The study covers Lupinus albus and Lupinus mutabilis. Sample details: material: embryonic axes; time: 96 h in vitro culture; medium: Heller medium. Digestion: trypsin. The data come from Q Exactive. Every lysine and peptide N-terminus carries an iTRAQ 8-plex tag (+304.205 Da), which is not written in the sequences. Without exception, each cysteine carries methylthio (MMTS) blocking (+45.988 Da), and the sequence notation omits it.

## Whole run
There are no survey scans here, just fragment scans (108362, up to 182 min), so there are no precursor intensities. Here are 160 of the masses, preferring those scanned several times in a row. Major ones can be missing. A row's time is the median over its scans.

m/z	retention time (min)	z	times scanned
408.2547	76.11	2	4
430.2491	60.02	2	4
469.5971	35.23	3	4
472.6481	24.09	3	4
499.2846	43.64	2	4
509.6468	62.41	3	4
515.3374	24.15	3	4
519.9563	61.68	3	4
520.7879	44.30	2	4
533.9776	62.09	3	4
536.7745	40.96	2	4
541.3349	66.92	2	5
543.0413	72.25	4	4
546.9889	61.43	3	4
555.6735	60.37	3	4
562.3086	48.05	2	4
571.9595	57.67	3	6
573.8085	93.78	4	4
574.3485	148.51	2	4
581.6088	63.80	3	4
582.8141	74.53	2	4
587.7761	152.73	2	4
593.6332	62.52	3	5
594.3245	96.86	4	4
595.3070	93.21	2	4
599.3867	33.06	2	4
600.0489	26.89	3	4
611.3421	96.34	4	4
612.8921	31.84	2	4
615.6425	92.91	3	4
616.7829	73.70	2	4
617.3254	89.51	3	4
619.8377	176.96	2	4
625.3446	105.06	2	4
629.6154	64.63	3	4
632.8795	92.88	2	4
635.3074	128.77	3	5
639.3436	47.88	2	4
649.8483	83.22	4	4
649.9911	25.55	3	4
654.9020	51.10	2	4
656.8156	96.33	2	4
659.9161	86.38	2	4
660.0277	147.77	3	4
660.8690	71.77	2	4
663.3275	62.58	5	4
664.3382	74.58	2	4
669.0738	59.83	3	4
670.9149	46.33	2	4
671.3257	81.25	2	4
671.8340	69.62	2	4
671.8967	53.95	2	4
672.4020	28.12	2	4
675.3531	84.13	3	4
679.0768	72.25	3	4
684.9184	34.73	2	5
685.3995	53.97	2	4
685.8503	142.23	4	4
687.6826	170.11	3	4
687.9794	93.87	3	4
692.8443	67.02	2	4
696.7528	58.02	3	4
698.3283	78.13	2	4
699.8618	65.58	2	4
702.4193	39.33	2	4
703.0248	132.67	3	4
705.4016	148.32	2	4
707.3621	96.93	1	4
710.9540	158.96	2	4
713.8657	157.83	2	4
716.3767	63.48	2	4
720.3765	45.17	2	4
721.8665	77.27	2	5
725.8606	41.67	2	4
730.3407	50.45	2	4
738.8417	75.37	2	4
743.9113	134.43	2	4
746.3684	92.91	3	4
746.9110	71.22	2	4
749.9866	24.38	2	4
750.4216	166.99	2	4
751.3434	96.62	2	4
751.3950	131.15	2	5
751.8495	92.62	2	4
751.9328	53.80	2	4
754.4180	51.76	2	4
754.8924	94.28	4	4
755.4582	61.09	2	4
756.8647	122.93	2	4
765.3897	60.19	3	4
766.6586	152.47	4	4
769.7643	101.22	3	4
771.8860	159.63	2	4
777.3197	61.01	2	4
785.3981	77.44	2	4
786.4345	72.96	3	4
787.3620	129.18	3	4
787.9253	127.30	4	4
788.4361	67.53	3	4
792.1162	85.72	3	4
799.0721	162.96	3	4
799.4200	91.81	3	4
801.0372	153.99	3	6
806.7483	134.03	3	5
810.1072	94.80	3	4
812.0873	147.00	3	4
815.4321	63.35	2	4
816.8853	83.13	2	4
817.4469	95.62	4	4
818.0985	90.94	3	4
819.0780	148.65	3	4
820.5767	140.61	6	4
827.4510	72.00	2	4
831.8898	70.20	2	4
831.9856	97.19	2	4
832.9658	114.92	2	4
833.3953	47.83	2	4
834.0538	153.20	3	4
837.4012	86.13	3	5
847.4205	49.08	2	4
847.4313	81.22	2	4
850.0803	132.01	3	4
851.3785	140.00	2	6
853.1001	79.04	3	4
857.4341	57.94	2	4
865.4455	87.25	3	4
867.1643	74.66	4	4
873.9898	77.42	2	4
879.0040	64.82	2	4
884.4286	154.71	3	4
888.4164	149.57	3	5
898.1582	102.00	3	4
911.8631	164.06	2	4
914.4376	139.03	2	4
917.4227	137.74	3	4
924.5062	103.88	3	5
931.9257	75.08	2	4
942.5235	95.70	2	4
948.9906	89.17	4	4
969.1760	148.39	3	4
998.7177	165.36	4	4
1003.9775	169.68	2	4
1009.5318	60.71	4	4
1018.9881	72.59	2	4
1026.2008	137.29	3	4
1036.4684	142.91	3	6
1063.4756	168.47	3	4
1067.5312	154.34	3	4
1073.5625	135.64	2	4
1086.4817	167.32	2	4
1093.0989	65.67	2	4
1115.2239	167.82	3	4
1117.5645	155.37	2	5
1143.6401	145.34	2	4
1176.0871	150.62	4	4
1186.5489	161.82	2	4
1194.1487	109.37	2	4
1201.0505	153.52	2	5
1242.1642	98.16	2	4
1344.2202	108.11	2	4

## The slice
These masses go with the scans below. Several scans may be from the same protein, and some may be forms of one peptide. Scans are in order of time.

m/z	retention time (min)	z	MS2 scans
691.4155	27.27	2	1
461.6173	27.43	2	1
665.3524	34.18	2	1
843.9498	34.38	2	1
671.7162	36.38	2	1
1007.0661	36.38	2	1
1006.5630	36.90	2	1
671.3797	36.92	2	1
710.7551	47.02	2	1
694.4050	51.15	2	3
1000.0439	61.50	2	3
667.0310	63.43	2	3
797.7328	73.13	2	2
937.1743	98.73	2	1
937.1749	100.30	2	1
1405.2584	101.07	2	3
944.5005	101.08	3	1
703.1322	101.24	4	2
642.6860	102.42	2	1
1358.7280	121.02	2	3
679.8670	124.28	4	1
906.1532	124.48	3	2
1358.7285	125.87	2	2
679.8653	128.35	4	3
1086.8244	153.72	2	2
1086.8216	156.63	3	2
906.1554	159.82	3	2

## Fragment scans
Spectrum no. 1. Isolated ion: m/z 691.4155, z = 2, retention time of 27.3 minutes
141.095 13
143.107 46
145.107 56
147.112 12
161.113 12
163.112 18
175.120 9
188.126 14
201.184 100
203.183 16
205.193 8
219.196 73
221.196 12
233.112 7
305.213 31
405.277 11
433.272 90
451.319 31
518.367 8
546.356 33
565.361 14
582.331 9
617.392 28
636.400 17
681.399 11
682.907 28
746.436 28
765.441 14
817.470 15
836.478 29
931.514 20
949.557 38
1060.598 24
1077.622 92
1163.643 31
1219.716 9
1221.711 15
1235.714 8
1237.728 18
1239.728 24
Peptide: QLAEANK, probability 0.99
Peak identities:
141.095 13 n/a
143.107 46 n/a
145.107 56 n/a
147.112 12 n/a
161.113 12 n/a
163.112 18 n/a
175.120 9 n/a
188.126 14 n/a
201.184 100 n/a
203.183 16 n/a
205.193 8 n/a
219.196 73 n/a
221.196 12 n/a
233.112 7 n/a
305.213 31 whole tag
405.277 11 a1
433.272 90 b1
451.319 31 y1
518.367 8 n/a
546.356 33 b2
565.361 14 y2
582.331 9 n/a
617.392 28 b3
636.400 17 y3
681.399 11 n/a
682.907 28 parent-NH3 2+
746.436 28 b4
765.441 14 y4
817.470 15 b5
836.478 29 y5
931.514 20 b6
949.557 38 y6
1060.598 24 n/a
1077.622 92 n/a
1163.643 31 n/a
1219.716 9 n/a
1221.711 15 n/a
1235.714 8 n/a
1237.728 18 n/a
1239.728 24 n/a

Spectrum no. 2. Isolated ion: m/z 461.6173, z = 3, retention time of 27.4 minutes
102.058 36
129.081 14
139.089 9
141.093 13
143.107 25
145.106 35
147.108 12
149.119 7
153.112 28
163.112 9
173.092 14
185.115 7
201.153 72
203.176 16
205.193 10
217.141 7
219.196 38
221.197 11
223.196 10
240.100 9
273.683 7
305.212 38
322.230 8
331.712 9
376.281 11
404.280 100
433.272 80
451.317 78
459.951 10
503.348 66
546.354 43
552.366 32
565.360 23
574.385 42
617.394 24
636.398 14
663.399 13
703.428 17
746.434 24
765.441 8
Peptide: QLAEANK at M+1, probability 0.99
Peak identities:
102.058 36 n/a
129.081 14 n/a
139.089 9 n/a
141.093 13 n/a
143.107 25 n/a
145.106 35 n/a
147.108 12 n/a
149.119 7 n/a
153.112 28 n/a
163.112 9 n/a
173.092 14 n/a
185.115 7 n/a
201.153 72 n/a
203.176 16 n/a
205.193 10 n/a
217.141 7 n/a
219.196 38 n/a
221.197 11 n/a
223.196 10 n/a
240.100 9 n/a
273.683 7 n/a
305.212 38 whole tag
322.230 8 n/a
331.712 9 n/a
376.281 11 n/a
404.280 100 n/a
433.272 80 b1
451.317 78 y1
459.951 10 n/a
503.348 66 n/a
546.354 43 b2
552.366 32 n/a
565.360 23 y2
574.385 42 n/a
617.394 24 b3
636.398 14 y3
663.399 13 n/a
703.428 17 n/a
746.434 24 b4
765.441 8 y4

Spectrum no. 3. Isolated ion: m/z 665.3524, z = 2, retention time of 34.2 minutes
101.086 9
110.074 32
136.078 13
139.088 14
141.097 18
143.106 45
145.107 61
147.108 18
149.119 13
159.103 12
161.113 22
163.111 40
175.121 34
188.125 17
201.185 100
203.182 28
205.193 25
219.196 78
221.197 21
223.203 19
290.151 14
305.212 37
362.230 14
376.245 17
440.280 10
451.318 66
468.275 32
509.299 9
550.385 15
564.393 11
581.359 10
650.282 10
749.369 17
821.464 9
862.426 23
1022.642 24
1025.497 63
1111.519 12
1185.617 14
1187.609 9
Peptide: YIVSGSEDR, probability 0.75
Peak identities:
101.086 9 n/a
110.074 32 n/a
136.078 13 imm(Y)
139.088 14 n/a
141.097 18 n/a
143.106 45 n/a
145.107 61 n/a
147.108 18 n/a
149.119 13 n/a
159.103 12 n/a
161.113 22 n/a
163.111 40 n/a
175.121 34 y1
188.125 17 n/a
201.185 100 n/a
203.182 28 n/a
205.193 25 n/a
219.196 78 n/a
221.197 21 n/a
223.203 19 n/a
290.151 14 y2
305.212 37 whole tag
362.230 14 n/a
376.245 17 n/a
440.280 10 a1
451.318 66 n/a
468.275 32 b1
509.299 9 n/a
550.385 15 n/a
564.393 11 n/a
581.359 10 b2
650.282 10 y6
749.369 17 n/a
821.464 9 n/a
862.426 23 y8
1022.642 24 n/a
1025.497 63 n/a
1111.519 12 n/a
1185.617 14 n/a
1187.609 9 n/a

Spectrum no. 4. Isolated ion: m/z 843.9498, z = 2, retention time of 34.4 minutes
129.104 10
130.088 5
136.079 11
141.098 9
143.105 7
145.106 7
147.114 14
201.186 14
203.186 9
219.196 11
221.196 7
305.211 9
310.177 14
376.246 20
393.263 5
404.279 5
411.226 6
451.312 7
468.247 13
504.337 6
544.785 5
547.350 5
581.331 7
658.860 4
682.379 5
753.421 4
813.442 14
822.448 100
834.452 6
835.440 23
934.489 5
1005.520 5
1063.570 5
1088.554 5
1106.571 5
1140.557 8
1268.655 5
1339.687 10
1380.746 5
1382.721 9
Peptide: none found

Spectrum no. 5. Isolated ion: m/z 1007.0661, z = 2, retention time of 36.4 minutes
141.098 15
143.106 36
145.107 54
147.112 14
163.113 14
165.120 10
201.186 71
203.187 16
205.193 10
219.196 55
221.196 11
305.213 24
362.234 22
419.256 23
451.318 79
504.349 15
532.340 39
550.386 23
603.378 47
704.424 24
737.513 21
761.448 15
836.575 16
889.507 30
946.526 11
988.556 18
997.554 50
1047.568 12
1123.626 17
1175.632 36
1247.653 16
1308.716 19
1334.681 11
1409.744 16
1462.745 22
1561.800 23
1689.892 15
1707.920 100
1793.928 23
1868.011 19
Peptide: GGLATGQGTEASQVK at M+1, probability 0.99
Peak identities:
141.098 15 n/a
143.106 36 n/a
145.107 54 n/a
147.112 14 n/a
163.113 14 n/a
165.120 10 n/a
201.186 71 n/a
203.187 16 n/a
205.193 10 n/a
219.196 55 n/a
221.196 11 n/a
305.213 24 whole tag
362.234 22 b1
419.256 23 b2
451.318 79 y1
504.349 15 a3
532.340 39 b3
550.386 23 y2
603.378 47 b4
704.424 24 b5
737.513 21 n/a
761.448 15 b6
836.575 16 n/a
889.507 30 b7
946.526 11 b8
988.556 18 n/a
997.554 50 parent-H2O 2+
1047.568 12 b9
1123.626 17 y8
1175.632 36 n/a
1247.653 16 b11
1308.716 19 y10
1334.681 11 b12
1409.744 16 y11
1462.745 22 b13
1561.800 23 b14
1689.892 15 n/a
1707.920 100 n/a
1793.928 23 n/a
1868.011 19 n/a

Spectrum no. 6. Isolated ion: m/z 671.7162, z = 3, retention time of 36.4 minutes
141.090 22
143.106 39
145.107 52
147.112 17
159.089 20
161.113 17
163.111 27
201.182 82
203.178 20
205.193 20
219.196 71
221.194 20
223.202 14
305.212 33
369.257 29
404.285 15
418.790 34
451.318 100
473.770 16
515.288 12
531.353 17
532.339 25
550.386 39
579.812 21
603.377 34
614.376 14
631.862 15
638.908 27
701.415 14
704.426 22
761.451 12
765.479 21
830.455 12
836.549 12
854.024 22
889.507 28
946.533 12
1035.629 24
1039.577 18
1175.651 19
Peptide: GGLATGQGTEASQVK at M+1, probability 0.99
Peak identities:
141.090 22 n/a
143.106 39 n/a
145.107 52 n/a
147.112 17 n/a
159.089 20 n/a
161.113 17 n/a
163.111 27 n/a
201.182 82 n/a
203.178 20 n/a
205.193 20 n/a
219.196 71 n/a
221.194 20 n/a
223.202 14 n/a
305.212 33 whole tag
369.257 29 n/a
404.285 15 n/a
418.790 34 n/a
451.318 100 y1
473.770 16 n/a
515.288 12 n/a
531.353 17 n/a
532.339 25 b3
550.386 39 y2
579.812 21 n/a
603.377 34 b4
614.376 14 n/a
631.862 15 n/a
638.908 27 n/a
701.415 14 n/a
704.426 22 b5
761.451 12 b6
765.479 21 y4
830.455 12 n/a
836.549 12 n/a
854.024 22 n/a
889.507 28 b7
946.533 12 b8
1035.629 24 n/a
1039.577 18 n/a
1175.651 19 n/a

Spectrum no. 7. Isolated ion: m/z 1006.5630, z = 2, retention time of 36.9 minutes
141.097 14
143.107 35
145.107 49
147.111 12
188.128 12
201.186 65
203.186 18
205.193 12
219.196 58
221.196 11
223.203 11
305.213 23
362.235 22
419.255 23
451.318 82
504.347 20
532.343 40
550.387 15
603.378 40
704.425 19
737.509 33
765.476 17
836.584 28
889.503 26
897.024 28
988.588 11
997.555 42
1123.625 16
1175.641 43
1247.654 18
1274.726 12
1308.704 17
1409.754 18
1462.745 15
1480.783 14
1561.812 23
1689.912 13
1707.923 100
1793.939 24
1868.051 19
Peptide: GGLATGQGTEASQVK, probability 0.99
Peak identities:
141.097 14 n/a
143.107 35 n/a
145.107 49 n/a
147.111 12 n/a
188.128 12 n/a
201.186 65 n/a
203.186 18 n/a
205.193 12 n/a
219.196 58 n/a
221.196 11 n/a
223.203 11 n/a
305.213 23 whole tag
362.235 22 b1
419.255 23 b2
451.318 82 y1
504.347 20 a3
532.343 40 b3
550.387 15 y2
603.378 40 b4
704.425 19 b5
737.509 33 n/a
765.476 17 y4
836.584 28 n/a
889.503 26 b7
897.024 28 n/a
988.588 11 n/a
997.555 42 parent-H2O 2+
1123.625 16 y8
1175.641 43 n/a
1247.654 18 b11
1274.726 12 n/a
1308.704 17 y10
1409.754 18 y11
1462.745 15 b13
1480.783 14 y12
1561.812 23 b14
1689.912 13 n/a
1707.923 100 n/a
1793.939 24 n/a
1868.051 19 n/a

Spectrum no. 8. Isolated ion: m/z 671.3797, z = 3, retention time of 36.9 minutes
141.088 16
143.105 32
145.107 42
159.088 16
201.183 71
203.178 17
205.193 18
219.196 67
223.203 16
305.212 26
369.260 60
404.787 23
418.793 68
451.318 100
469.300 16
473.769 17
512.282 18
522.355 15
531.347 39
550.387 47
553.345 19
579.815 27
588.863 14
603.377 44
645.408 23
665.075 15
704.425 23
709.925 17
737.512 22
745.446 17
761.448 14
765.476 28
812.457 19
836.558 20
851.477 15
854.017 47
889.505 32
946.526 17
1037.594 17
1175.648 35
Same neutral mass as scan 7, at another charge and at about the same time. Recurring here: scan 7's b4, b5, b7, y1, y2 and y4.
Peptide: GGLATGQGTEASQVK, probability 0.99
Peak identities:
141.088 16 n/a
143.105 32 n/a
145.107 42 n/a
159.088 16 n/a
201.183 71 n/a
203.178 17 n/a
205.193 18 n/a
219.196 67 n/a
223.203 16 n/a
305.212 26 whole tag
369.260 60 n/a
404.787 23 n/a
418.793 68 n/a
451.318 100 y1
469.300 16 n/a
473.769 17 n/a
512.282 18 n/a
522.355 15 n/a
531.347 39 n/a
550.387 47 y2
553.345 19 n/a
579.815 27 n/a
588.863 14 n/a
603.377 44 b4
645.408 23 n/a
665.075 15 n/a
704.425 23 b5
709.925 17 n/a
737.512 22 n/a
745.446 17 n/a
761.448 14 b6
765.476 28 y4
812.457 19 n/a
836.558 20 n/a
851.477 15 n/a
854.017 47 n/a
889.505 32 b7
946.526 17 b8
1037.594 17 n/a
1175.648 35 n/a

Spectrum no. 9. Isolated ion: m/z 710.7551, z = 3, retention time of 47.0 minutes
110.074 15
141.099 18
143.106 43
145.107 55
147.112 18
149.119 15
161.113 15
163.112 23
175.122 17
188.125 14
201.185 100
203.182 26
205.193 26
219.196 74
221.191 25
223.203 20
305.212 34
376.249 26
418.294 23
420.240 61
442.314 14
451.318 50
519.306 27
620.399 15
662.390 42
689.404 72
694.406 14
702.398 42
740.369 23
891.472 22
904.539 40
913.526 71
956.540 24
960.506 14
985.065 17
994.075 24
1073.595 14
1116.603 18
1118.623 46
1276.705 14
Peptide: KALESADLGADK, probability 0.90
Peak identities:
110.074 15 n/a
141.099 18 n/a
143.106 43 n/a
145.107 55 n/a
147.112 18 n/a
149.119 15 n/a
161.113 15 n/a
163.112 23 n/a
175.122 17 n/a
188.125 14 n/a
201.185 100 n/a
203.182 26 n/a
205.193 26 n/a
219.196 74 n/a
221.191 25 n/a
223.203 20 n/a
305.212 34 whole tag
376.249 26 n/a
418.294 23 n/a
420.240 61 n/a
442.314 14 n/a
451.318 50 y1
519.306 27 n/a
620.399 15 n/a
662.390 42 b7 2+
689.404 72 n/a
694.406 14 y4
702.398 42 n/a
740.369 23 n/a
891.472 22 n/a
904.539 40 n/a
913.526 71 n/a
956.540 24 n/a
960.506 14 n/a
985.065 17 n/a
994.075 24 n/a
1073.595 14 n/a
1116.603 18 n/a
1118.623 46 n/a
1276.705 14 n/a

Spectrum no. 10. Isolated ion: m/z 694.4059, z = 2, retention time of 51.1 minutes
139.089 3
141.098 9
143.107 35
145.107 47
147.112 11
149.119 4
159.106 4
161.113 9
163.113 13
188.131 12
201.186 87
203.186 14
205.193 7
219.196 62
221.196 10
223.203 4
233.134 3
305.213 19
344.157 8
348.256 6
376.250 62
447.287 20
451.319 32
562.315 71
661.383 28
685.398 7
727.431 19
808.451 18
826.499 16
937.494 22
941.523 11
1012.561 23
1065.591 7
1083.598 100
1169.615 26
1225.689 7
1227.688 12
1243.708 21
Peptide: AADVFEK, probability 0.99
Peak identities:
139.089 3 n/a
141.098 9 n/a
143.107 35 n/a
145.107 47 n/a
147.112 11 n/a
149.119 4 n/a
159.106 4 n/a
161.113 9 n/a
163.113 13 n/a
188.131 12 n/a
201.186 87 n/a
203.186 14 n/a
205.193 7 n/a
219.196 62 n/a
221.196 10 n/a
223.203 4 n/a
233.134 3 n/a
305.213 19 whole tag
344.157 8 n/a
348.256 6 a1
376.250 62 b1
447.287 20 b2
451.319 32 y1
562.315 71 b3
661.383 28 b4
685.398 7 parent-H2O 2+
727.431 19 y3
808.451 18 b5
826.499 16 y4
937.494 22 b6
941.523 11 y5
1012.561 23 y6
1065.591 7 n/a
1083.598 100 n/a
1169.615 26 n/a
1225.689 7 n/a
1227.688 12 n/a
1243.708 21 n/a

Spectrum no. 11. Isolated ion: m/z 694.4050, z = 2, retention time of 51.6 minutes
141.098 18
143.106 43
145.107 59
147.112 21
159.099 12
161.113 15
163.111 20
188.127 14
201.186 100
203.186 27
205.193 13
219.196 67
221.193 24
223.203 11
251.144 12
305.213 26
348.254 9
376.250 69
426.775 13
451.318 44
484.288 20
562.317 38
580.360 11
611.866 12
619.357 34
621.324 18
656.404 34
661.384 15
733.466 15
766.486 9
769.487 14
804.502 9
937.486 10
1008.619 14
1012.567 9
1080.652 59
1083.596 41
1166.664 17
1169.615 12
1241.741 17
Same precursor as scan 10. Shared peaks include scan 10's b1, b3, b4, b6, y1 and y6.
Peptide: AADVFEK, probability 0.99
Peak identities:
141.098 18 n/a
143.106 43 n/a
145.107 59 n/a
147.112 21 n/a
159.099 12 n/a
161.113 15 n/a
163.111 20 n/a
188.127 14 n/a
201.186 100 n/a
203.186 27 n/a
205.193 13 n/a
219.196 67 n/a
221.193 24 n/a
223.203 11 n/a
251.144 12 n/a
305.213 26 whole tag
348.254 9 a1
376.250 69 b1
426.775 13 n/a
451.318 44 y1
484.288 20 n/a
562.317 38 b3
580.360 11 y2
611.866 12 n/a
619.357 34 n/a
621.324 18 n/a
656.404 34 n/a
661.384 15 b4
733.466 15 n/a
766.486 9 n/a
769.487 14 n/a
804.502 9 n/a
937.486 10 b6
1008.619 14 n/a
1012.567 9 y6
1080.652 59 n/a
1083.596 41 n/a
1166.664 17 n/a
1169.615 12 n/a
1241.741 17 n/a

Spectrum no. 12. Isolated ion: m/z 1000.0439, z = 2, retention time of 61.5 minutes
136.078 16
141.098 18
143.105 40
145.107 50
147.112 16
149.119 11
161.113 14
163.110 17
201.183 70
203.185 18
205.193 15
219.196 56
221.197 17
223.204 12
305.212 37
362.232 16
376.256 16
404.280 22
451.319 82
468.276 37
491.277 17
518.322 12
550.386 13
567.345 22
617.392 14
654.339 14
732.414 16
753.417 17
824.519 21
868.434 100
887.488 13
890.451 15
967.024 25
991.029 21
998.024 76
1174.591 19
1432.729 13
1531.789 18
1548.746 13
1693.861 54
Peptide: YVWEDHESVVK, probability 0.95
Peak identities:
136.078 16 imm(Y)
141.098 18 n/a
143.105 40 n/a
145.107 50 n/a
147.112 16 n/a
149.119 11 n/a
161.113 14 n/a
163.110 17 n/a
201.183 70 n/a
203.185 18 n/a
205.193 15 n/a
219.196 56 n/a
221.197 17 n/a
223.204 12 n/a
305.212 37 whole tag
362.232 16 n/a
376.256 16 n/a
404.280 22 n/a
451.319 82 y1
468.276 37 b1
491.277 17 n/a
518.322 12 n/a
550.386 13 y2
567.345 22 b2
617.392 14 n/a
654.339 14 n/a
732.414 16 n/a
753.417 17 b3
824.519 21 n/a
868.434 100 n/a
887.488 13 n/a
890.451 15 n/a
967.024 25 n/a
991.029 21 parent-H2O 2+
998.024 76 n/a
1174.591 19 n/a
1432.729 13 y9
1531.789 18 y10
1548.746 13 b10
1693.861 54 n/a

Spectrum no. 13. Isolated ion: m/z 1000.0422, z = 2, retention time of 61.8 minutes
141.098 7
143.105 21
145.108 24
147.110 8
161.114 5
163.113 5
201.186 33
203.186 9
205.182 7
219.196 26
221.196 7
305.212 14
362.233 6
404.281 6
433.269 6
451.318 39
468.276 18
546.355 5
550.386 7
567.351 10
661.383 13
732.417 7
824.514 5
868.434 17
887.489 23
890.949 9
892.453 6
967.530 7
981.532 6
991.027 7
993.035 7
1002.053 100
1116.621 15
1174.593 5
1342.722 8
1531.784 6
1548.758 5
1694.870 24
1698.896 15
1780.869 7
The same precursor as scan 12 and at about the same time. The peaks in common include scan 12's b1, b2, b10, y1 and y2.
Peptide: YVWEDHESVVK, probability 0.99
Peak identities:
141.098 7 n/a
143.105 21 n/a
145.108 24 n/a
147.110 8 n/a
161.114 5 n/a
163.113 5 n/a
201.186 33 n/a
203.186 9 n/a
205.182 7 n/a
219.196 26 n/a
221.196 7 n/a
305.212 14 whole tag
362.233 6 n/a
404.281 6 n/a
433.269 6 y5 2+
451.318 39 y1
468.276 18 b1
546.355 5 n/a
550.386 7 y2
567.351 10 b2
661.383 13 n/a
732.417 7 n/a
824.514 5 n/a
868.434 17 n/a
887.489 23 n/a
890.949 9 n/a
892.453 6 n/a
967.530 7 n/a
981.532 6 n/a
991.027 7 parent-H2O 2+
993.035 7 n/a
1002.053 100 n/a
1116.621 15 n/a
1174.593 5 n/a
1342.722 8 n/a
1531.784 6 n/a
1548.758 5 b10
1694.870 24 n/a
1698.896 15 n/a
1780.869 7 n/a

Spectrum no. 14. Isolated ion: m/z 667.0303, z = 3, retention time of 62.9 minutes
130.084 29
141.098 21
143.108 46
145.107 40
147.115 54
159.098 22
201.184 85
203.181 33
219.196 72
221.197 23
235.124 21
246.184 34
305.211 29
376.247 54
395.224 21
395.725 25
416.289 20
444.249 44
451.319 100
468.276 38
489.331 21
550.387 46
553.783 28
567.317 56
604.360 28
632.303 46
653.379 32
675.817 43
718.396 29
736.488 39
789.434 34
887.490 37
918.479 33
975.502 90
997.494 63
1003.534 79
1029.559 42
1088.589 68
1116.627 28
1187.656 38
Same neutral mass as scan 13, in a different charge state. Recurring here: scan 13's b1, y1 and y2.
Peptide: YVWEDHESVVK, probability 0.99
Peak identities:
130.084 29 n/a
141.098 21 n/a
143.108 46 n/a
145.107 40 n/a
147.115 54 n/a
159.098 22 n/a
201.184 85 n/a
203.181 33 n/a
219.196 72 n/a
221.197 23 n/a
235.124 21 n/a
246.184 34 n/a
305.211 29 whole tag
376.247 54 n/a
395.224 21 n/a
395.725 25 n/a
416.289 20 n/a
444.249 44 n/a
451.319 100 y1
468.276 38 b1
489.331 21 n/a
550.387 46 y2
553.783 28 n/a
567.317 56 n/a
604.360 28 n/a
632.303 46 b7 2+
653.379 32 n/a
675.817 43 b8 2+
718.396 29 n/a
736.488 39 y4
789.434 34 n/a
887.490 37 n/a
918.479 33 n/a
975.502 90 n/a
997.494 63 b5
1003.534 79 n/a
1029.559 42 n/a
1088.589 68 n/a
1116.627 28 n/a
1187.656 38 n/a

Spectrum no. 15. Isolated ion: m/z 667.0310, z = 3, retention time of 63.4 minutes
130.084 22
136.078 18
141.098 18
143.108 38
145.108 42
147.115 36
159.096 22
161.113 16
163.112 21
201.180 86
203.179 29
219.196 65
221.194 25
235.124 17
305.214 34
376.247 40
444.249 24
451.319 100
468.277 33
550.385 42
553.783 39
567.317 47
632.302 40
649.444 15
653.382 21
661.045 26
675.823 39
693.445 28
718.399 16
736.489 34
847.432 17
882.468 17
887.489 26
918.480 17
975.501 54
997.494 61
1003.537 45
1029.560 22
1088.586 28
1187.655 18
The same neutral mass as scan 13, in a different charge state, but 2 min later. Shared peaks include scan 13's b1, y1 and y2.
Peptide: YVWEDHESVVK, probability 0.99
Peak identities:
130.084 22 n/a
136.078 18 imm(Y)
141.098 18 n/a
143.108 38 n/a
145.108 42 n/a
147.115 36 n/a
159.096 22 n/a
161.113 16 n/a
163.112 21 n/a
201.180 86 n/a
203.179 29 n/a
219.196 65 n/a
221.194 25 n/a
235.124 17 n/a
305.214 34 whole tag
376.247 40 n/a
444.249 24 n/a
451.319 100 y1
468.277 33 b1
550.385 42 y2
553.783 39 n/a
567.317 47 n/a
632.302 40 b7 2+
649.444 15 n/a
653.382 21 n/a
661.045 26 n/a
675.823 39 b8 2+
693.445 28 n/a
718.399 16 n/a
736.489 34 y4
847.432 17 n/a
882.468 17 b4
887.489 26 n/a
918.480 17 n/a
975.501 54 n/a
997.494 61 b5
1003.537 45 n/a
1029.560 22 n/a
1088.586 28 n/a
1187.655 18 n/a

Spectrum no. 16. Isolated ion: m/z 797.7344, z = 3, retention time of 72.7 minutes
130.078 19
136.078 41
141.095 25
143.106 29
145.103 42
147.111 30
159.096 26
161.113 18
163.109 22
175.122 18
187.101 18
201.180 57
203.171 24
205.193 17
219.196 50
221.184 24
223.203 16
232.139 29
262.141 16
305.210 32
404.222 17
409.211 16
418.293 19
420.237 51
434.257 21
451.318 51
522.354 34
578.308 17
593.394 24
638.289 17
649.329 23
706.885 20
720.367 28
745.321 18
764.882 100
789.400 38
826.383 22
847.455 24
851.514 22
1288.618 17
Peptide: EIN[Deamidated]GAGINSSFAVHQDVN[Deamidated]GR, probability 0.40
Peak identities:
130.078 19 n/a
136.078 41 n/a
141.095 25 n/a
143.106 29 n/a
145.103 42 n/a
147.111 30 n/a
159.096 26 n/a
161.113 18 n/a
163.109 22 n/a
175.122 18 y1
187.101 18 n/a
201.180 57 n/a
203.171 24 n/a
205.193 17 n/a
219.196 50 n/a
221.184 24 n/a
223.203 16 n/a
232.139 29 y2
262.141 16 n/a
305.210 32 n/a
404.222 17 n/a
409.211 16 n/a
418.293 19 n/a
420.237 51 n/a
434.257 21 b1
451.318 51 n/a
522.354 34 n/a
578.308 17 n/a
593.394 24 n/a
638.289 17 n/a
649.329 23 n/a
706.885 20 n/a
720.367 28 n/a
745.321 18 n/a
764.882 100 n/a
789.400 38 n/a
826.383 22 y7
847.455 24 b6
851.514 22 n/a
1288.618 17 n/a

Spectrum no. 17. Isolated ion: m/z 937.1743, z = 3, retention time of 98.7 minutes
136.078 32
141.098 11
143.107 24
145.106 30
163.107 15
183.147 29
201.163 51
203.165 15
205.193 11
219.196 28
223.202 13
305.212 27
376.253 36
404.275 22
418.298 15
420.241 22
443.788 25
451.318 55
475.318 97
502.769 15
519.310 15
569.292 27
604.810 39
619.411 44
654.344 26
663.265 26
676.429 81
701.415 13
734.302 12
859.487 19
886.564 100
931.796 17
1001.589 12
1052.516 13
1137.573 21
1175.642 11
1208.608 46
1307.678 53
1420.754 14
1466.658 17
Peptide: AVPEGTYDAVIVDSSDPIGPAK, probability 0.99
Peak identities:
136.078 32 imm(Y)
141.098 11 n/a
143.107 24 n/a
145.106 30 n/a
163.107 15 n/a
183.147 29 n/a
201.163 51 n/a
203.165 15 n/a
205.193 11 n/a
219.196 28 n/a
223.202 13 n/a
305.212 27 whole tag
376.253 36 b1
404.275 22 n/a
418.298 15 n/a
420.241 22 n/a
443.788 25 y6 2+
451.318 55 y1
475.318 97 b2
502.769 15 n/a
519.310 15 n/a
569.292 27 n/a
604.810 39 n/a
619.411 44 y3
654.344 26 n/a
663.265 26 int. PEGTYD
676.429 81 y4
701.415 13 b4
734.302 12 n/a
859.487 19 b6
886.564 100 y6
931.796 17 n/a
1001.589 12 y7
1052.516 13 n/a
1137.573 21 b8
1175.642 11 y9
1208.608 46 b9
1307.678 53 b10
1420.754 14 b11
1466.658 17 n/a

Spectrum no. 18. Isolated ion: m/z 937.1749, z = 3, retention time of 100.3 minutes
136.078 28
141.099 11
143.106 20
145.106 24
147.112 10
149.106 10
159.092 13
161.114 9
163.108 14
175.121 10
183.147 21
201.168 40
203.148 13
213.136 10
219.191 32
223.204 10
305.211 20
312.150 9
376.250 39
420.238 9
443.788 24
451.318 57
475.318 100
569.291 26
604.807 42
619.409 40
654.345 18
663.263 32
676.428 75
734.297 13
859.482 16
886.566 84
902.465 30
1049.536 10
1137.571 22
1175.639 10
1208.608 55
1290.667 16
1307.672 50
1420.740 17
The same precursor as scan 17, but 2 min later. Recurring here: scan 17's b8, b9, b10, y1, y3, y4, y6 and y6 2+.
Peptide: AVPEGTYDAVIVDSSDPIGPAK, probability 0.99
Peak identities:
136.078 28 n/a
141.099 11 n/a
143.106 20 n/a
145.106 24 n/a
147.112 10 n/a
149.106 10 n/a
159.092 13 n/a
161.114 9 n/a
163.108 14 n/a
175.121 10 n/a
183.147 21 n/a
201.168 40 n/a
203.148 13 n/a
213.136 10 n/a
219.191 32 n/a
223.204 10 n/a
305.211 20 whole tag
312.150 9 n/a
376.250 39 b1
420.238 9 n/a
443.788 24 y6 2+
451.318 57 y1
475.318 100 b2
569.291 26 n/a
604.807 42 n/a
619.409 40 y3
654.345 18 n/a
663.263 32 int. PEGTYD
676.428 75 y4
734.297 13 n/a
859.482 16 b6
886.566 84 y6
902.465 30 n/a
1049.536 10 n/a
1137.571 22 b8
1175.639 10 n/a
1208.608 55 b9
1290.667 16 n/a
1307.672 50 b10
1420.740 17 n/a

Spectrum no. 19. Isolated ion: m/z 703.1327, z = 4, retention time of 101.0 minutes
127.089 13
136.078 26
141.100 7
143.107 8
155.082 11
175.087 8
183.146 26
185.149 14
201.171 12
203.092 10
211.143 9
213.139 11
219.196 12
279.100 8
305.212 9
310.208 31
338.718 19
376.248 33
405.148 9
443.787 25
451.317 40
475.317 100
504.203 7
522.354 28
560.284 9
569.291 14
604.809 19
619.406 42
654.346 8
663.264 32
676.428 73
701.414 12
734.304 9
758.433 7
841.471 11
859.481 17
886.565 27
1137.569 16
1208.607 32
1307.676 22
Same neutral mass as scan 17, at another charge, but 2 min later. Shared peaks include scan 17's b8, b9, b10, y1, y3, y4, y6 and y6 2+.
Peptide: AVPEGTYDAVIVDSSDPIGPAK, probability 0.99
Peak identities:
127.089 13 n/a
136.078 26 n/a
141.100 7 n/a
143.107 8 n/a
155.082 11 int. GP
175.087 8 n/a
183.146 26 n/a
185.149 14 n/a
201.171 12 n/a
203.092 10 n/a
211.143 9 int. PI
213.139 11 n/a
219.196 12 n/a
279.100 8 n/a
305.212 9 whole tag
310.208 31 y3 2+
338.718 19 y4 2+
376.248 33 b1
405.148 9 n/a
443.787 25 y6 2+
451.317 40 y1
475.317 100 b2
504.203 7 n/a
522.354 28 y2
560.284 9 n/a
569.291 14 n/a
604.809 19 n/a
619.406 42 y3
654.346 8 n/a
663.264 32 int. PEGTYD
676.428 73 y4
701.414 12 b4
734.304 9 n/a
758.433 7 b5
841.471 11 b6-H2O
859.481 17 b6
886.565 27 y6
1137.569 16 b8
1208.607 32 b9
1307.676 22 b10

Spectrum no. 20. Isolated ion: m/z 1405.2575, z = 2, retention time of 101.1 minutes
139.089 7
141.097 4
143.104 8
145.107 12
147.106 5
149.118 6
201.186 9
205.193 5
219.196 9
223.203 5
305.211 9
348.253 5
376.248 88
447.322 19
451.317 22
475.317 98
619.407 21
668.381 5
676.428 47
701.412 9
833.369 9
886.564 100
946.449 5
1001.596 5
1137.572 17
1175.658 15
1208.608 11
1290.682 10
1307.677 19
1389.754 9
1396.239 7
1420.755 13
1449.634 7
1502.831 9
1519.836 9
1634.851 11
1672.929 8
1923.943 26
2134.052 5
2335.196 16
The same neutral mass as scan 17, at another charge, but 2 min later. The peaks in common include that scan's b10, b11, y1, y3, y4, y6, y7 and y9.
Peptide: AVPEGTYDAVIVDSSDPIGPAK, probability 0.99
Peak identities:
139.089 7 n/a
141.097 4 n/a
143.104 8 n/a
145.107 12 n/a
147.106 5 n/a
149.118 6 n/a
201.186 9 n/a
205.193 5 n/a
219.196 9 n/a
223.203 5 n/a
305.211 9 whole tag
348.253 5 a1
376.248 88 b1
447.322 19 a2
451.317 22 y1
475.317 98 b2
619.407 21 y3
668.381 5 n/a
676.428 47 y4
701.412 9 b4
833.369 9 n/a
886.564 100 y6
946.449 5 n/a
1001.596 5 y7
1137.572 17 b8
1175.658 15 y9
1208.608 11 b9
1290.682 10 y10
1307.677 19 b10
1389.754 9 y11
1396.239 7 parent-H2O 2+
1420.755 13 b11
1449.634 7 n/a
1502.831 9 y12
1519.836 9 b12
1634.851 11 b13
1672.929 8 y14
1923.943 26 b16
2134.052 5 n/a
2335.196 16 y20

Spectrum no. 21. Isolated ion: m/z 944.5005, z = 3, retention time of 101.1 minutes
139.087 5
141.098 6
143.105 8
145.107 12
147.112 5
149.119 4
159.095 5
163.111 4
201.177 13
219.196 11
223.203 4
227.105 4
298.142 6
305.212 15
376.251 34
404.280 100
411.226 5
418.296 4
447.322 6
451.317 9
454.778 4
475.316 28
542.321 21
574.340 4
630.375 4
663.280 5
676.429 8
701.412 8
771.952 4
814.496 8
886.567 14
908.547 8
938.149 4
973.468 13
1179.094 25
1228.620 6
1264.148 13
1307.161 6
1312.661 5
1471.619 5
Peptide: AVPEGTYDAVIVDSSDPIGPAK, carrying a sodium ion in place of a proton (+21.982 Da) at an undetermined site, probability 0.40
Peak identities:
139.087 5 n/a
141.098 6 n/a
143.105 8 n/a
145.107 12 n/a
147.112 5 n/a
149.119 4 n/a
159.095 5 n/a
163.111 4 n/a
201.177 13 n/a
219.196 11 n/a
223.203 4 n/a
227.105 4 n/a
298.142 6 n/a
305.212 15 whole tag
376.251 34 b1
404.280 100 n/a
411.226 5 n/a
418.296 4 n/a
447.322 6 a2
451.317 9 y1
454.778 4 n/a
475.316 28 b2
542.321 21 n/a
574.340 4 n/a
630.375 4 n/a
663.280 5 n/a
676.429 8 y4
701.412 8 b4
771.952 4 n/a
814.496 8 n/a
886.567 14 y6
908.547 8 n/a
938.149 4 n/a
973.468 13 n/a
1179.094 25 y20 2+
1228.620 6 y21 2+
1264.148 13 n/a
1307.161 6 n/a
1312.661 5 y10
1471.619 5 n/a

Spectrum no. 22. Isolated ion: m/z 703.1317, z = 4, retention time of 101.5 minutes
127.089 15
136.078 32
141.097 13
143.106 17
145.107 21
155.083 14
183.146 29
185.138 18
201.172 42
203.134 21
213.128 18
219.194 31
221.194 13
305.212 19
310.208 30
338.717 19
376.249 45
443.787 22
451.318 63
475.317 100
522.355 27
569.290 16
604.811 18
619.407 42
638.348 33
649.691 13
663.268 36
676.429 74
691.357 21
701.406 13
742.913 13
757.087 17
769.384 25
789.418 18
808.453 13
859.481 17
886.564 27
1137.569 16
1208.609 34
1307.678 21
The same neutral mass as scan 20, in a different charge state and at about the same time. The peaks in common include scan 20's b4, b8, b9, b10, y1, y3, y4 and y6.
Peptide: AVPEGTYDAVIVDSSDPIGPAK, probability 0.99
Peak identities:
127.089 15 n/a
136.078 32 n/a
141.097 13 n/a
143.106 17 n/a
145.107 21 n/a
155.083 14 n/a
183.146 29 n/a
185.138 18 n/a
201.172 42 n/a
203.134 21 n/a
213.128 18 n/a
219.194 31 n/a
221.194 13 n/a
305.212 19 whole tag
310.208 30 y3 2+
338.717 19 y4 2+
376.249 45 b1
443.787 22 y6 2+
451.318 63 y1
475.317 100 b2
522.355 27 y2
569.290 16 n/a
604.811 18 n/a
619.407 42 y3
638.348 33 n/a
649.691 13 n/a
663.268 36 n/a
676.429 74 y4
691.357 21 n/a
701.406 13 b4
742.913 13 y12-H2O 2+
757.087 17 n/a
769.384 25 n/a
789.418 18 n/a
808.453 13 n/a
859.481 17 b6
886.564 27 y6
1137.569 16 b8
1208.609 34 b9
1307.678 21 b10

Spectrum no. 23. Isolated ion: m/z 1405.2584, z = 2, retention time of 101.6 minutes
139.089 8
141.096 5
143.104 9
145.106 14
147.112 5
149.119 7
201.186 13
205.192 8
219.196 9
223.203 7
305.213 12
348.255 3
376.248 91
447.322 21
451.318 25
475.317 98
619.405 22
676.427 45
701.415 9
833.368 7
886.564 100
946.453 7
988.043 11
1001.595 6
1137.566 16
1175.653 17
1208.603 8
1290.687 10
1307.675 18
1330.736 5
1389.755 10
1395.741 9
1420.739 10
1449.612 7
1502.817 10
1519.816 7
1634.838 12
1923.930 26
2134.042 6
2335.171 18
The same neutral mass as scan 19, in a different charge state. Shared peaks include that scan's b4, b8, b9, b10, y1, y3, y4 and y6.
Peptide: AVPEGTYDAVIVDSSDPIGPAK, probability 0.99
Peak identities:
139.089 8 n/a
141.096 5 n/a
143.104 9 n/a
145.106 14 n/a
147.112 5 n/a
149.119 7 n/a
201.186 13 n/a
205.192 8 n/a
219.196 9 n/a
223.203 7 n/a
305.213 12 whole tag
348.255 3 a1
376.248 91 b1
447.322 21 a2
451.318 25 y1
475.317 98 b2
619.405 22 y3
676.427 45 y4
701.415 9 b4
833.368 7 n/a
886.564 100 y6
946.453 7 n/a
988.043 11 n/a
1001.595 6 y7
1137.566 16 b8
1175.653 17 y9
1208.603 8 b9
1290.687 10 y10
1307.675 18 b10
1330.736 5 n/a
1389.755 10 y11
1395.741 9 n/a
1420.739 10 b11
1449.612 7 n/a
1502.817 10 y12
1519.816 7 b12
1634.838 12 b13
1923.930 26 b16
2134.042 6 n/a
2335.171 18 y20

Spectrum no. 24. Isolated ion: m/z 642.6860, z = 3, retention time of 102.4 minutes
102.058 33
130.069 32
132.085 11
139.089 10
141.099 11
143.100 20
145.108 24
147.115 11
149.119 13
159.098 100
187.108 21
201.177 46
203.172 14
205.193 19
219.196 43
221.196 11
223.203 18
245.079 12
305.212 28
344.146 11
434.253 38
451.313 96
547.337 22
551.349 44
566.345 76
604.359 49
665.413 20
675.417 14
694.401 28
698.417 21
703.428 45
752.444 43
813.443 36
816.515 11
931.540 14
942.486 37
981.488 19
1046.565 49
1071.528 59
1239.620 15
Peptide: EIGVLN[Deamidated]DWENK, probability 0.98
Peak identities:
102.058 33 n/a
130.069 32 n/a
132.085 11 n/a
139.089 10 n/a
141.099 11 n/a
143.100 20 n/a
145.108 24 n/a
147.115 11 n/a
149.119 13 n/a
159.098 100 n/a
187.108 21 n/a
201.177 46 n/a
203.172 14 n/a
205.193 19 n/a
219.196 43 n/a
221.196 11 n/a
223.203 18 n/a
245.079 12 n/a
305.212 28 whole tag
344.146 11 int. LN[Deamidated]D
434.253 38 b1
451.313 96 y1
547.337 22 b2
551.349 44 n/a
566.345 76 n/a
604.359 49 b3
665.413 20 n/a
675.417 14 n/a
694.401 28 y3
698.417 21 n/a
703.428 45 b4
752.444 43 n/a
813.443 36 n/a
816.515 11 b5
931.540 14 b6
942.486 37 n/a
981.488 19 n/a
1046.565 49 b7
1071.528 59 n/a
1239.620 15 n/a

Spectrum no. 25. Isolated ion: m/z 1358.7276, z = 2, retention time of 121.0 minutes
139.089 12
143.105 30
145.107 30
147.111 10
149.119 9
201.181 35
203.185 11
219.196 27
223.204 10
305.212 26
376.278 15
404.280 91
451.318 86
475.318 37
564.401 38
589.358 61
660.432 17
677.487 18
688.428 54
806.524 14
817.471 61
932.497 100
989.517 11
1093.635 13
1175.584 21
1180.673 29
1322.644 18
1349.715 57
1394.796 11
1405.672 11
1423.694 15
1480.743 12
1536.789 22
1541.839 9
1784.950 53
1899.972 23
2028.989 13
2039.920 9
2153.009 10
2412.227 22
Peptide: VANVEN[Deamidated]GGEFTISSAEEIIK, probability 0.99
Peak identities:
139.089 12 n/a
143.105 30 n/a
145.107 30 n/a
147.111 10 n/a
149.119 9 n/a
201.181 35 n/a
203.185 11 n/a
219.196 27 n/a
223.204 10 n/a
305.212 26 whole tag
376.278 15 n/a
404.280 91 b1
451.318 86 y1
475.318 37 b2
564.401 38 y2
589.358 61 b3
660.432 17 a4
677.487 18 y3
688.428 54 b4
806.524 14 y4
817.471 61 b5
932.497 100 b6
989.517 11 b7
1093.635 13 y7
1175.584 21 b9
1180.673 29 y8
1322.644 18 b10
1349.715 57 parent-H2O 2+
1394.796 11 y10
1405.672 11 b11-H2O
1423.694 15 b11
1480.743 12 n/a
1536.789 22 b12
1541.839 9 n/a
1784.950 53 y14
1899.972 23 y15
2028.989 13 n/a
2039.920 9 n/a
2153.009 10 n/a
2412.227 22 n/a

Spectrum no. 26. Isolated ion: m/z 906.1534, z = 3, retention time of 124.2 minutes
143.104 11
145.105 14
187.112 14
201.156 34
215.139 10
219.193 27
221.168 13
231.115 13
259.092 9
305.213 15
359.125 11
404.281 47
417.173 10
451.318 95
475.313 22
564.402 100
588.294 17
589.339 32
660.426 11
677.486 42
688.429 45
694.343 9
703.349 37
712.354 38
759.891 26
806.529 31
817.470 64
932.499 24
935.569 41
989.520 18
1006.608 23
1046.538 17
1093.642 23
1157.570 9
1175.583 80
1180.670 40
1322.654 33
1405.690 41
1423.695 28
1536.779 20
The same neutral mass as scan 25, in a different charge state, but 3 min later. The peaks in common include that scan's b11, b12, y1, y2, y3, y4, y7 and y8.
Peptide: VANVEN[Deamidated]GGEFTISSAEEIIK, probability 0.99
Peak identities:
143.104 11 n/a
145.105 14 n/a
187.112 14 n/a
201.156 34 n/a
215.139 10 int. TI
219.193 27 n/a
221.168 13 n/a
231.115 13 n/a
259.092 9 int. EE
305.213 15 whole tag
359.125 11 n/a
404.281 47 b1
417.173 10 n/a
451.318 95 y1
475.313 22 b2
564.402 100 y2
588.294 17 n/a
589.339 32 n/a
660.426 11 n/a
677.486 42 y3
688.429 45 b4
694.343 9 n/a
703.349 37 n/a
712.354 38 n/a
759.891 26 n/a
806.529 31 y4
817.470 64 b5
932.499 24 b6
935.569 41 y5
989.520 18 b7
1006.608 23 y6
1046.538 17 b8
1093.642 23 y7
1157.570 9 b9-H2O
1175.583 80 b9
1180.670 40 y8
1322.654 33 b10
1405.690 41 b11-H2O
1423.695 28 b11
1536.779 20 b12

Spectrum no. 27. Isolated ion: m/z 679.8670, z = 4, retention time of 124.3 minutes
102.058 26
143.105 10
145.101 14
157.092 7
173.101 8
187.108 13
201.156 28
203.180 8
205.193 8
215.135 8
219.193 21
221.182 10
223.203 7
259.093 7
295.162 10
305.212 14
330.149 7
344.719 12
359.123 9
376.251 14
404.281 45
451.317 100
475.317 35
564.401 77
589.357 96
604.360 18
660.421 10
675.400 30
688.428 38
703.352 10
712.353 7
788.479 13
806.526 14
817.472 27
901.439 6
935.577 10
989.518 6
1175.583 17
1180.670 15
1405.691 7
The same neutral mass as scan 26, at another charge and at about the same time. Recurring here: that scan's b5, b7, b9, y1, y2, y4, y5 and y8.
Peptide: VANVEN[Deamidated]GGEFTISSAEEIIK, probability 0.95
Peak identities:
102.058 26 n/a
143.105 10 n/a
145.101 14 n/a
157.092 7 n/a
173.101 8 n/a
187.108 13 n/a
201.156 28 n/a
203.180 8 n/a
205.193 8 n/a
215.135 8 n/a
219.193 21 n/a
221.182 10 n/a
223.203 7 n/a
259.093 7 int. EE
295.162 10 n/a
305.212 14 whole tag
330.149 7 n/a
344.719 12 n/a
359.123 9 n/a
376.251 14 n/a
404.281 45 b1
451.317 100 y1
475.317 35 b2
564.401 77 y2
589.357 96 b3
604.360 18 n/a
660.421 10 n/a
675.400 30 n/a
688.428 38 b4
703.352 10 n/a
712.353 7 n/a
788.479 13 n/a
806.526 14 y4
817.472 27 b5
901.439 6 n/a
935.577 10 y5
989.518 6 b7
1175.583 17 b9
1180.670 15 y8
1405.691 7 b11-H2O

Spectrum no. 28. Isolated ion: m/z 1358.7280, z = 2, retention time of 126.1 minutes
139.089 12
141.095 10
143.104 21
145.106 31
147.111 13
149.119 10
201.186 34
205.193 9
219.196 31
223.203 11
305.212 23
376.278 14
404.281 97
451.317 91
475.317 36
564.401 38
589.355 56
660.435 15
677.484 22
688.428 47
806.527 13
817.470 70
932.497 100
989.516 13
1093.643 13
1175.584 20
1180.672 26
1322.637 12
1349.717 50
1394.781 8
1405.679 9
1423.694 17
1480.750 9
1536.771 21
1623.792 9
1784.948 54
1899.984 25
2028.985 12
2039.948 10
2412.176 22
The same precursor as scan 25, but 5 min later. Recurring here: that scan's y1, y2, y3, y4, y7, y8, y14 and y15.
Peptide: VANVEN[Deamidated]GGEFTISSAEEIIK, probability 0.99
Peak identities:
139.089 12 n/a
141.095 10 n/a
143.104 21 n/a
145.106 31 n/a
147.111 13 n/a
149.119 10 n/a
201.186 34 n/a
205.193 9 n/a
219.196 31 n/a
223.203 11 n/a
305.212 23 whole tag
376.278 14 n/a
404.281 97 b1
451.317 91 y1
475.317 36 b2
564.401 38 y2
589.355 56 b3
660.435 15 a4
677.484 22 y3
688.428 47 b4
806.527 13 y4
817.470 70 b5
932.497 100 b6
989.516 13 b7
1093.643 13 y7
1175.584 20 b9
1180.672 26 y8
1322.637 12 b10
1349.717 50 parent-H2O 2+
1394.781 8 n/a
1405.679 9 b11-H2O
1423.694 17 b11
1480.750 9 n/a
1536.771 21 b12
1623.792 9 n/a
1784.948 54 y14
1899.984 25 y15
2028.985 12 n/a
2039.948 10 b17
2412.176 22 n/a

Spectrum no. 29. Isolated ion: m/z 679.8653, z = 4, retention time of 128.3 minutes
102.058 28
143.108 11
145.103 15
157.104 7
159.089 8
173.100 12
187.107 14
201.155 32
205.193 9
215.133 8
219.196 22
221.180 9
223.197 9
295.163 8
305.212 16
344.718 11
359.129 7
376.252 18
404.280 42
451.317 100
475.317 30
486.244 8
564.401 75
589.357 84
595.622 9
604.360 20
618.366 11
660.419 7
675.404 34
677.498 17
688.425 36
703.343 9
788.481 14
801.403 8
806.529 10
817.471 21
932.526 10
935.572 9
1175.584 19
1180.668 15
Same neutral mass as scan 26, at another charge, but 4 min later. The peaks in common include that scan's b4, b5, b9, y1, y2, y4, y5 and y8.
Peptide: VANVEN[Deamidated]GGEFTISSAEEIIK, probability 0.90
Peak identities:
102.058 28 n/a
143.108 11 n/a
145.103 15 n/a
157.104 7 n/a
159.089 8 n/a
173.100 12 n/a
187.107 14 n/a
201.155 32 n/a
205.193 9 n/a
215.133 8 n/a
219.196 22 n/a
221.180 9 n/a
223.197 9 n/a
295.163 8 n/a
305.212 16 whole tag
344.718 11 n/a
359.129 7 n/a
376.252 18 n/a
404.280 42 b1
451.317 100 y1
475.317 30 b2
486.244 8 n/a
564.401 75 y2
589.357 84 b3
595.622 9 n/a
604.360 20 n/a
618.366 11 n/a
660.419 7 n/a
675.404 34 n/a
677.498 17 n/a
688.425 36 b4
703.343 9 n/a
788.481 14 n/a
801.403 8 n/a
806.529 10 y4
817.471 21 b5
932.526 10 n/a
935.572 9 y5
1175.584 19 b9
1180.668 15 y8

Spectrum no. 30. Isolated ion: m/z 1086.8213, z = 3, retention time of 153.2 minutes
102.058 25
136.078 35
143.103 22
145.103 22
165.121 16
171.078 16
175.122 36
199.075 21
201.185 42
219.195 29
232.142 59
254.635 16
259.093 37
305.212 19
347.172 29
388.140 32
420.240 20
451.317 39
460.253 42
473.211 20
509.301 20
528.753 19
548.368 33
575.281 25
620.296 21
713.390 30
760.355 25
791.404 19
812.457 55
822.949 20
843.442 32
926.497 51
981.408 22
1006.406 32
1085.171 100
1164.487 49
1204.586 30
Peptide: GFGFVNFNSDESASTAQTAM[Oxidation]DGQDLN[Deamidated]GR at M+1, probability 0.40; else GFGFVNFN[Deamidated]SDESASTAQTAM[Oxidation]DGQDLN[Deamidated]GR, probability 0.30; else GFGFVNFNSDESASTAQ[Deamidated]TAM[Oxidation]DGQDLN[Deamidated]GR, probability 0.15
Peak identities, taking the likeliest candidate:
102.058 25 n/a
136.078 35 n/a
143.103 22 n/a
145.103 22 n/a
165.121 16 n/a
171.078 16 n/a
175.122 36 y1
199.075 21 n/a
201.185 42 n/a
219.195 29 n/a
232.142 59 y2
254.635 16 n/a
259.093 37 n/a
305.212 19 whole tag
347.172 29 y3
388.140 32 n/a
420.240 20 n/a
451.317 39 n/a
460.253 42 y4
473.211 20 n/a
509.301 20 b2
528.753 19 n/a
548.368 33 n/a
575.281 25 y5
620.296 21 n/a
713.390 30 b4
760.355 25 y7
791.404 19 n/a
812.457 55 b5
822.949 20 n/a
843.442 32 n/a
926.497 51 b6
981.408 22 n/a
1006.406 32 n/a
1085.171 100 n/a
1164.487 49 n/a
1204.586 30 n/a

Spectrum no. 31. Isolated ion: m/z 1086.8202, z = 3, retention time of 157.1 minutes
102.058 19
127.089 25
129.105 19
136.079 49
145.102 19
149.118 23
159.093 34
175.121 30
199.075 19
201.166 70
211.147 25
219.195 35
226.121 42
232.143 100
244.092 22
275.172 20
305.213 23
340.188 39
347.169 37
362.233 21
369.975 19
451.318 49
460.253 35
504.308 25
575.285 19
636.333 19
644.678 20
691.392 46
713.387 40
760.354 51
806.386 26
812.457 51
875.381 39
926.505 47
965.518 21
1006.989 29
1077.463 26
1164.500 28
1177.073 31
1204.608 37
Peptide: GFGFVNFN[Deamidated]SDESASTAQTAM[Oxidation]DGQDLN[Deamidated]GR, probability 0.40; else GFGFVNFNSDESASTAQTAM[Oxidation]DGQDLN[Deamidated]GR at M+1, probability 0.25; else GFGFVNFNSDESASTAQ[Deamidated]TAM[Oxidation]DGQDLN[Deamidated]GR, probability 0.15
Peak identities, taking the likeliest candidate:
102.058 19 n/a
127.089 25 n/a
129.105 19 n/a
136.079 49 n/a
145.102 19 n/a
149.118 23 n/a
159.093 34 n/a
175.121 30 y1
199.075 19 n/a
201.166 70 n/a
211.147 25 n/a
219.195 35 n/a
226.121 42 n/a
232.143 100 y2
244.092 22 n/a
275.172 20 n/a
305.213 23 whole tag
340.188 39 n/a
347.169 37 y3
362.233 21 b1
369.975 19 n/a
451.318 49 n/a
460.253 35 y4
504.308 25 n/a
575.285 19 y5
636.333 19 n/a
644.678 20 n/a
691.392 46 n/a
713.387 40 b4
760.354 51 y7
806.386 26 n/a
812.457 51 b5
875.381 39 y8
926.505 47 b6
965.518 21 n/a
1006.989 29 n/a
1077.463 26 n/a
1164.500 28 n/a
1177.073 31 n/a
1204.608 37 n/a

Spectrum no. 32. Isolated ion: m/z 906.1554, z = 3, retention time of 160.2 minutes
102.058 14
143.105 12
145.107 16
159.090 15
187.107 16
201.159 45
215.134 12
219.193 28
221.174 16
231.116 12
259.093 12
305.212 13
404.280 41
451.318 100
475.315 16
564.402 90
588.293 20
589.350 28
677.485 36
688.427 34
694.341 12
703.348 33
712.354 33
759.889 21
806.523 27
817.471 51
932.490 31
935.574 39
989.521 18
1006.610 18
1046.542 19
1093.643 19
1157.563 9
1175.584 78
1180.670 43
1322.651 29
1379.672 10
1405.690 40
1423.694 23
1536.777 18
Same neutral mass as scan 28, at another charge, but 34 min later. The peaks in common include scan 28's b11, b12, y1, y2, y3, y4, y7 and y8.
Peptide: VANVEN[Deamidated]GGEFTISSAEEIIK, probability 0.99
Peak identities:
102.058 14 n/a
143.105 12 n/a
145.107 16 n/a
159.090 15 n/a
187.107 16 n/a
201.159 45 n/a
215.134 12 n/a
219.193 28 n/a
221.174 16 n/a
231.116 12 n/a
259.093 12 int. EE
305.212 13 whole tag
404.280 41 b1
451.318 100 y1
475.315 16 b2
564.402 90 y2
588.293 20 n/a
589.350 28 b3
677.485 36 y3
688.427 34 b4
694.341 12 n/a
703.348 33 n/a
712.354 33 n/a
759.889 21 n/a
806.523 27 y4
817.471 51 b5
932.490 31 b6
935.574 39 y5
989.521 18 b7
1006.610 18 y6
1046.542 19 b8
1093.643 19 y7
1157.563 9 b9-H2O
1175.584 78 b9
1180.670 43 y8
1322.651 29 b10
1379.672 10 n/a
1405.690 40 b11-H2O
1423.694 23 b11
1536.777 18 b12

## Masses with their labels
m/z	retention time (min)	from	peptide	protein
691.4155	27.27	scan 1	QLAEANK	Alanine--tRNA ligase (A0A6A4QSB8)
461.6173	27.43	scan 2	QLAEANK at M+1	Alanine--tRNA ligase (A0A6A4QSB8)
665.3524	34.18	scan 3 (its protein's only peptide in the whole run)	YIVSGSEDR (uncertain)	Putative transcription factor WD40-like family (A0A6A4NK04), if the peptide is right (rests on one peptide)
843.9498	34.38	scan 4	no label	-
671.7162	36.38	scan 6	GGLATGQGTEASQVK at M+1	a variant or close relative of Alanine--tRNA ligase (A0A6A4QSB8)
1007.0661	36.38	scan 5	GGLATGQGTEASQVK at M+1	a variant or close relative of Alanine--tRNA ligase (A0A6A4QSB8)
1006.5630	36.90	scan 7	GGLATGQGTEASQVK	a variant or close relative of Alanine--tRNA ligase (A0A6A4QSB8)
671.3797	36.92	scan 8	GGLATGQGTEASQVK	a variant or close relative of Alanine--tRNA ligase (A0A6A4QSB8)
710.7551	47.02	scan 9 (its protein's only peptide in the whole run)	KALESADLGADK	3-oxoacyl-[acyl-carrier-protein] synthase (A0A6A4QAF1) (rests on one peptide)
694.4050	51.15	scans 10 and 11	AADVFEK	Alanine--tRNA ligase (A0A6A4QSB8)
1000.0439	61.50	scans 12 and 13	YVWEDHESVVK	Alanine--tRNA ligase (A0A6A4QSB8)
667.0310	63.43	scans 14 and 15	YVWEDHESVVK	Alanine--tRNA ligase (A0A6A4QSB8)
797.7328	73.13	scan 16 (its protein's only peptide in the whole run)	EIN[Deamidated]GAGINSSFAVHQDVN[Deamidated]GR (only a guess)	Acetohydroxy-acid reductoisomerase (A0A6A4P9U1), if the peptide is right (rests on one peptide)
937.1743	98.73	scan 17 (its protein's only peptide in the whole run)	AVPEGTYDAVIVDSSDPIGPAK	spermidine synthase (A0A6A4QHK7) (rests on one peptide)
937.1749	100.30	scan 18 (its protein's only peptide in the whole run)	AVPEGTYDAVIVDSSDPIGPAK	spermidine synthase (A0A6A4QHK7) (rests on one peptide)
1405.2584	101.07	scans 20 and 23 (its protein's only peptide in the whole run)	AVPEGTYDAVIVDSSDPIGPAK	spermidine synthase (A0A6A4QHK7) (rests on one peptide)
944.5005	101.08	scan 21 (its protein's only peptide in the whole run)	AVPEGTYDAVIVDSSDPIGPAK with a sodium ion in place of a proton (+21.982 Da); the site is not settled (only a guess)	spermidine synthase (A0A6A4QHK7), if the peptide is right (rests on one peptide)
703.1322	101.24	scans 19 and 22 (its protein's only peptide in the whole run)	AVPEGTYDAVIVDSSDPIGPAK	spermidine synthase (A0A6A4QHK7) (rests on one peptide)
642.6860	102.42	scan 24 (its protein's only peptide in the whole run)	EIGVLN[Deamidated]DWENK	Cytochrome b5 heme-binding domain-containing protein (A0AAV1XC54) (rests on one peptide)
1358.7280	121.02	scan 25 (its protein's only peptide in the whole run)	VANVEN[Deamidated]GGEFTISSAEEIIK	Glutaredoxin-dependent peroxiredoxin (A0AAV1XQZ1) (rests on one peptide)
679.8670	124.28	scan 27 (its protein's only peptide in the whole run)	VANVEN[Deamidated]GGEFTISSAEEIIK	Glutaredoxin-dependent peroxiredoxin (A0AAV1XQZ1) (rests on one peptide)
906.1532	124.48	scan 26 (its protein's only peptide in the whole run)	VANVEN[Deamidated]GGEFTISSAEEIIK	Glutaredoxin-dependent peroxiredoxin (A0AAV1XQZ1) (rests on one peptide)
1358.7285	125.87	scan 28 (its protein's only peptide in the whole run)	VANVEN[Deamidated]GGEFTISSAEEIIK	Glutaredoxin-dependent peroxiredoxin (A0AAV1XQZ1) (rests on one peptide)
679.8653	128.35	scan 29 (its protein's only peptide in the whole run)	VANVEN[Deamidated]GGEFTISSAEEIIK	Glutaredoxin-dependent peroxiredoxin (A0AAV1XQZ1) (rests on one peptide)
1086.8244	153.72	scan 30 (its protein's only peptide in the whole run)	GFGFVNFNSDESASTAQTAM[Oxidation]DGQDLN[Deamidated]GR at M+1 (only a guess)	Putative RNA recognition motif domain-containing protein (A0A6A4PTL0), if the peptide is right (rests on one peptide)
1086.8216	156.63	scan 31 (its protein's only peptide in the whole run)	GFGFVNFN[Deamidated]SDESASTAQTAM[Oxidation]DGQDLN[Deamidated]GR (only a guess)	Putative RNA recognition motif domain-containing protein (A0A6A4PTL0), if the peptide is right (rests on one peptide)
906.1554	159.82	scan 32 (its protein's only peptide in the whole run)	VANVEN[Deamidated]GGEFTISSAEEIIK	Glutaredoxin-dependent peroxiredoxin (A0AAV1XQZ1) (rests on one peptide)

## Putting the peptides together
- Scans 1, 2, 5, 6, 7, 8, 10, 11, 12, 13, 14 and 15: 4 peptides of Alanine--tRNA ligase (Lalb_Chr03g0024831, A0A6A4QSB8, Lupinus albus) or of its close relatives.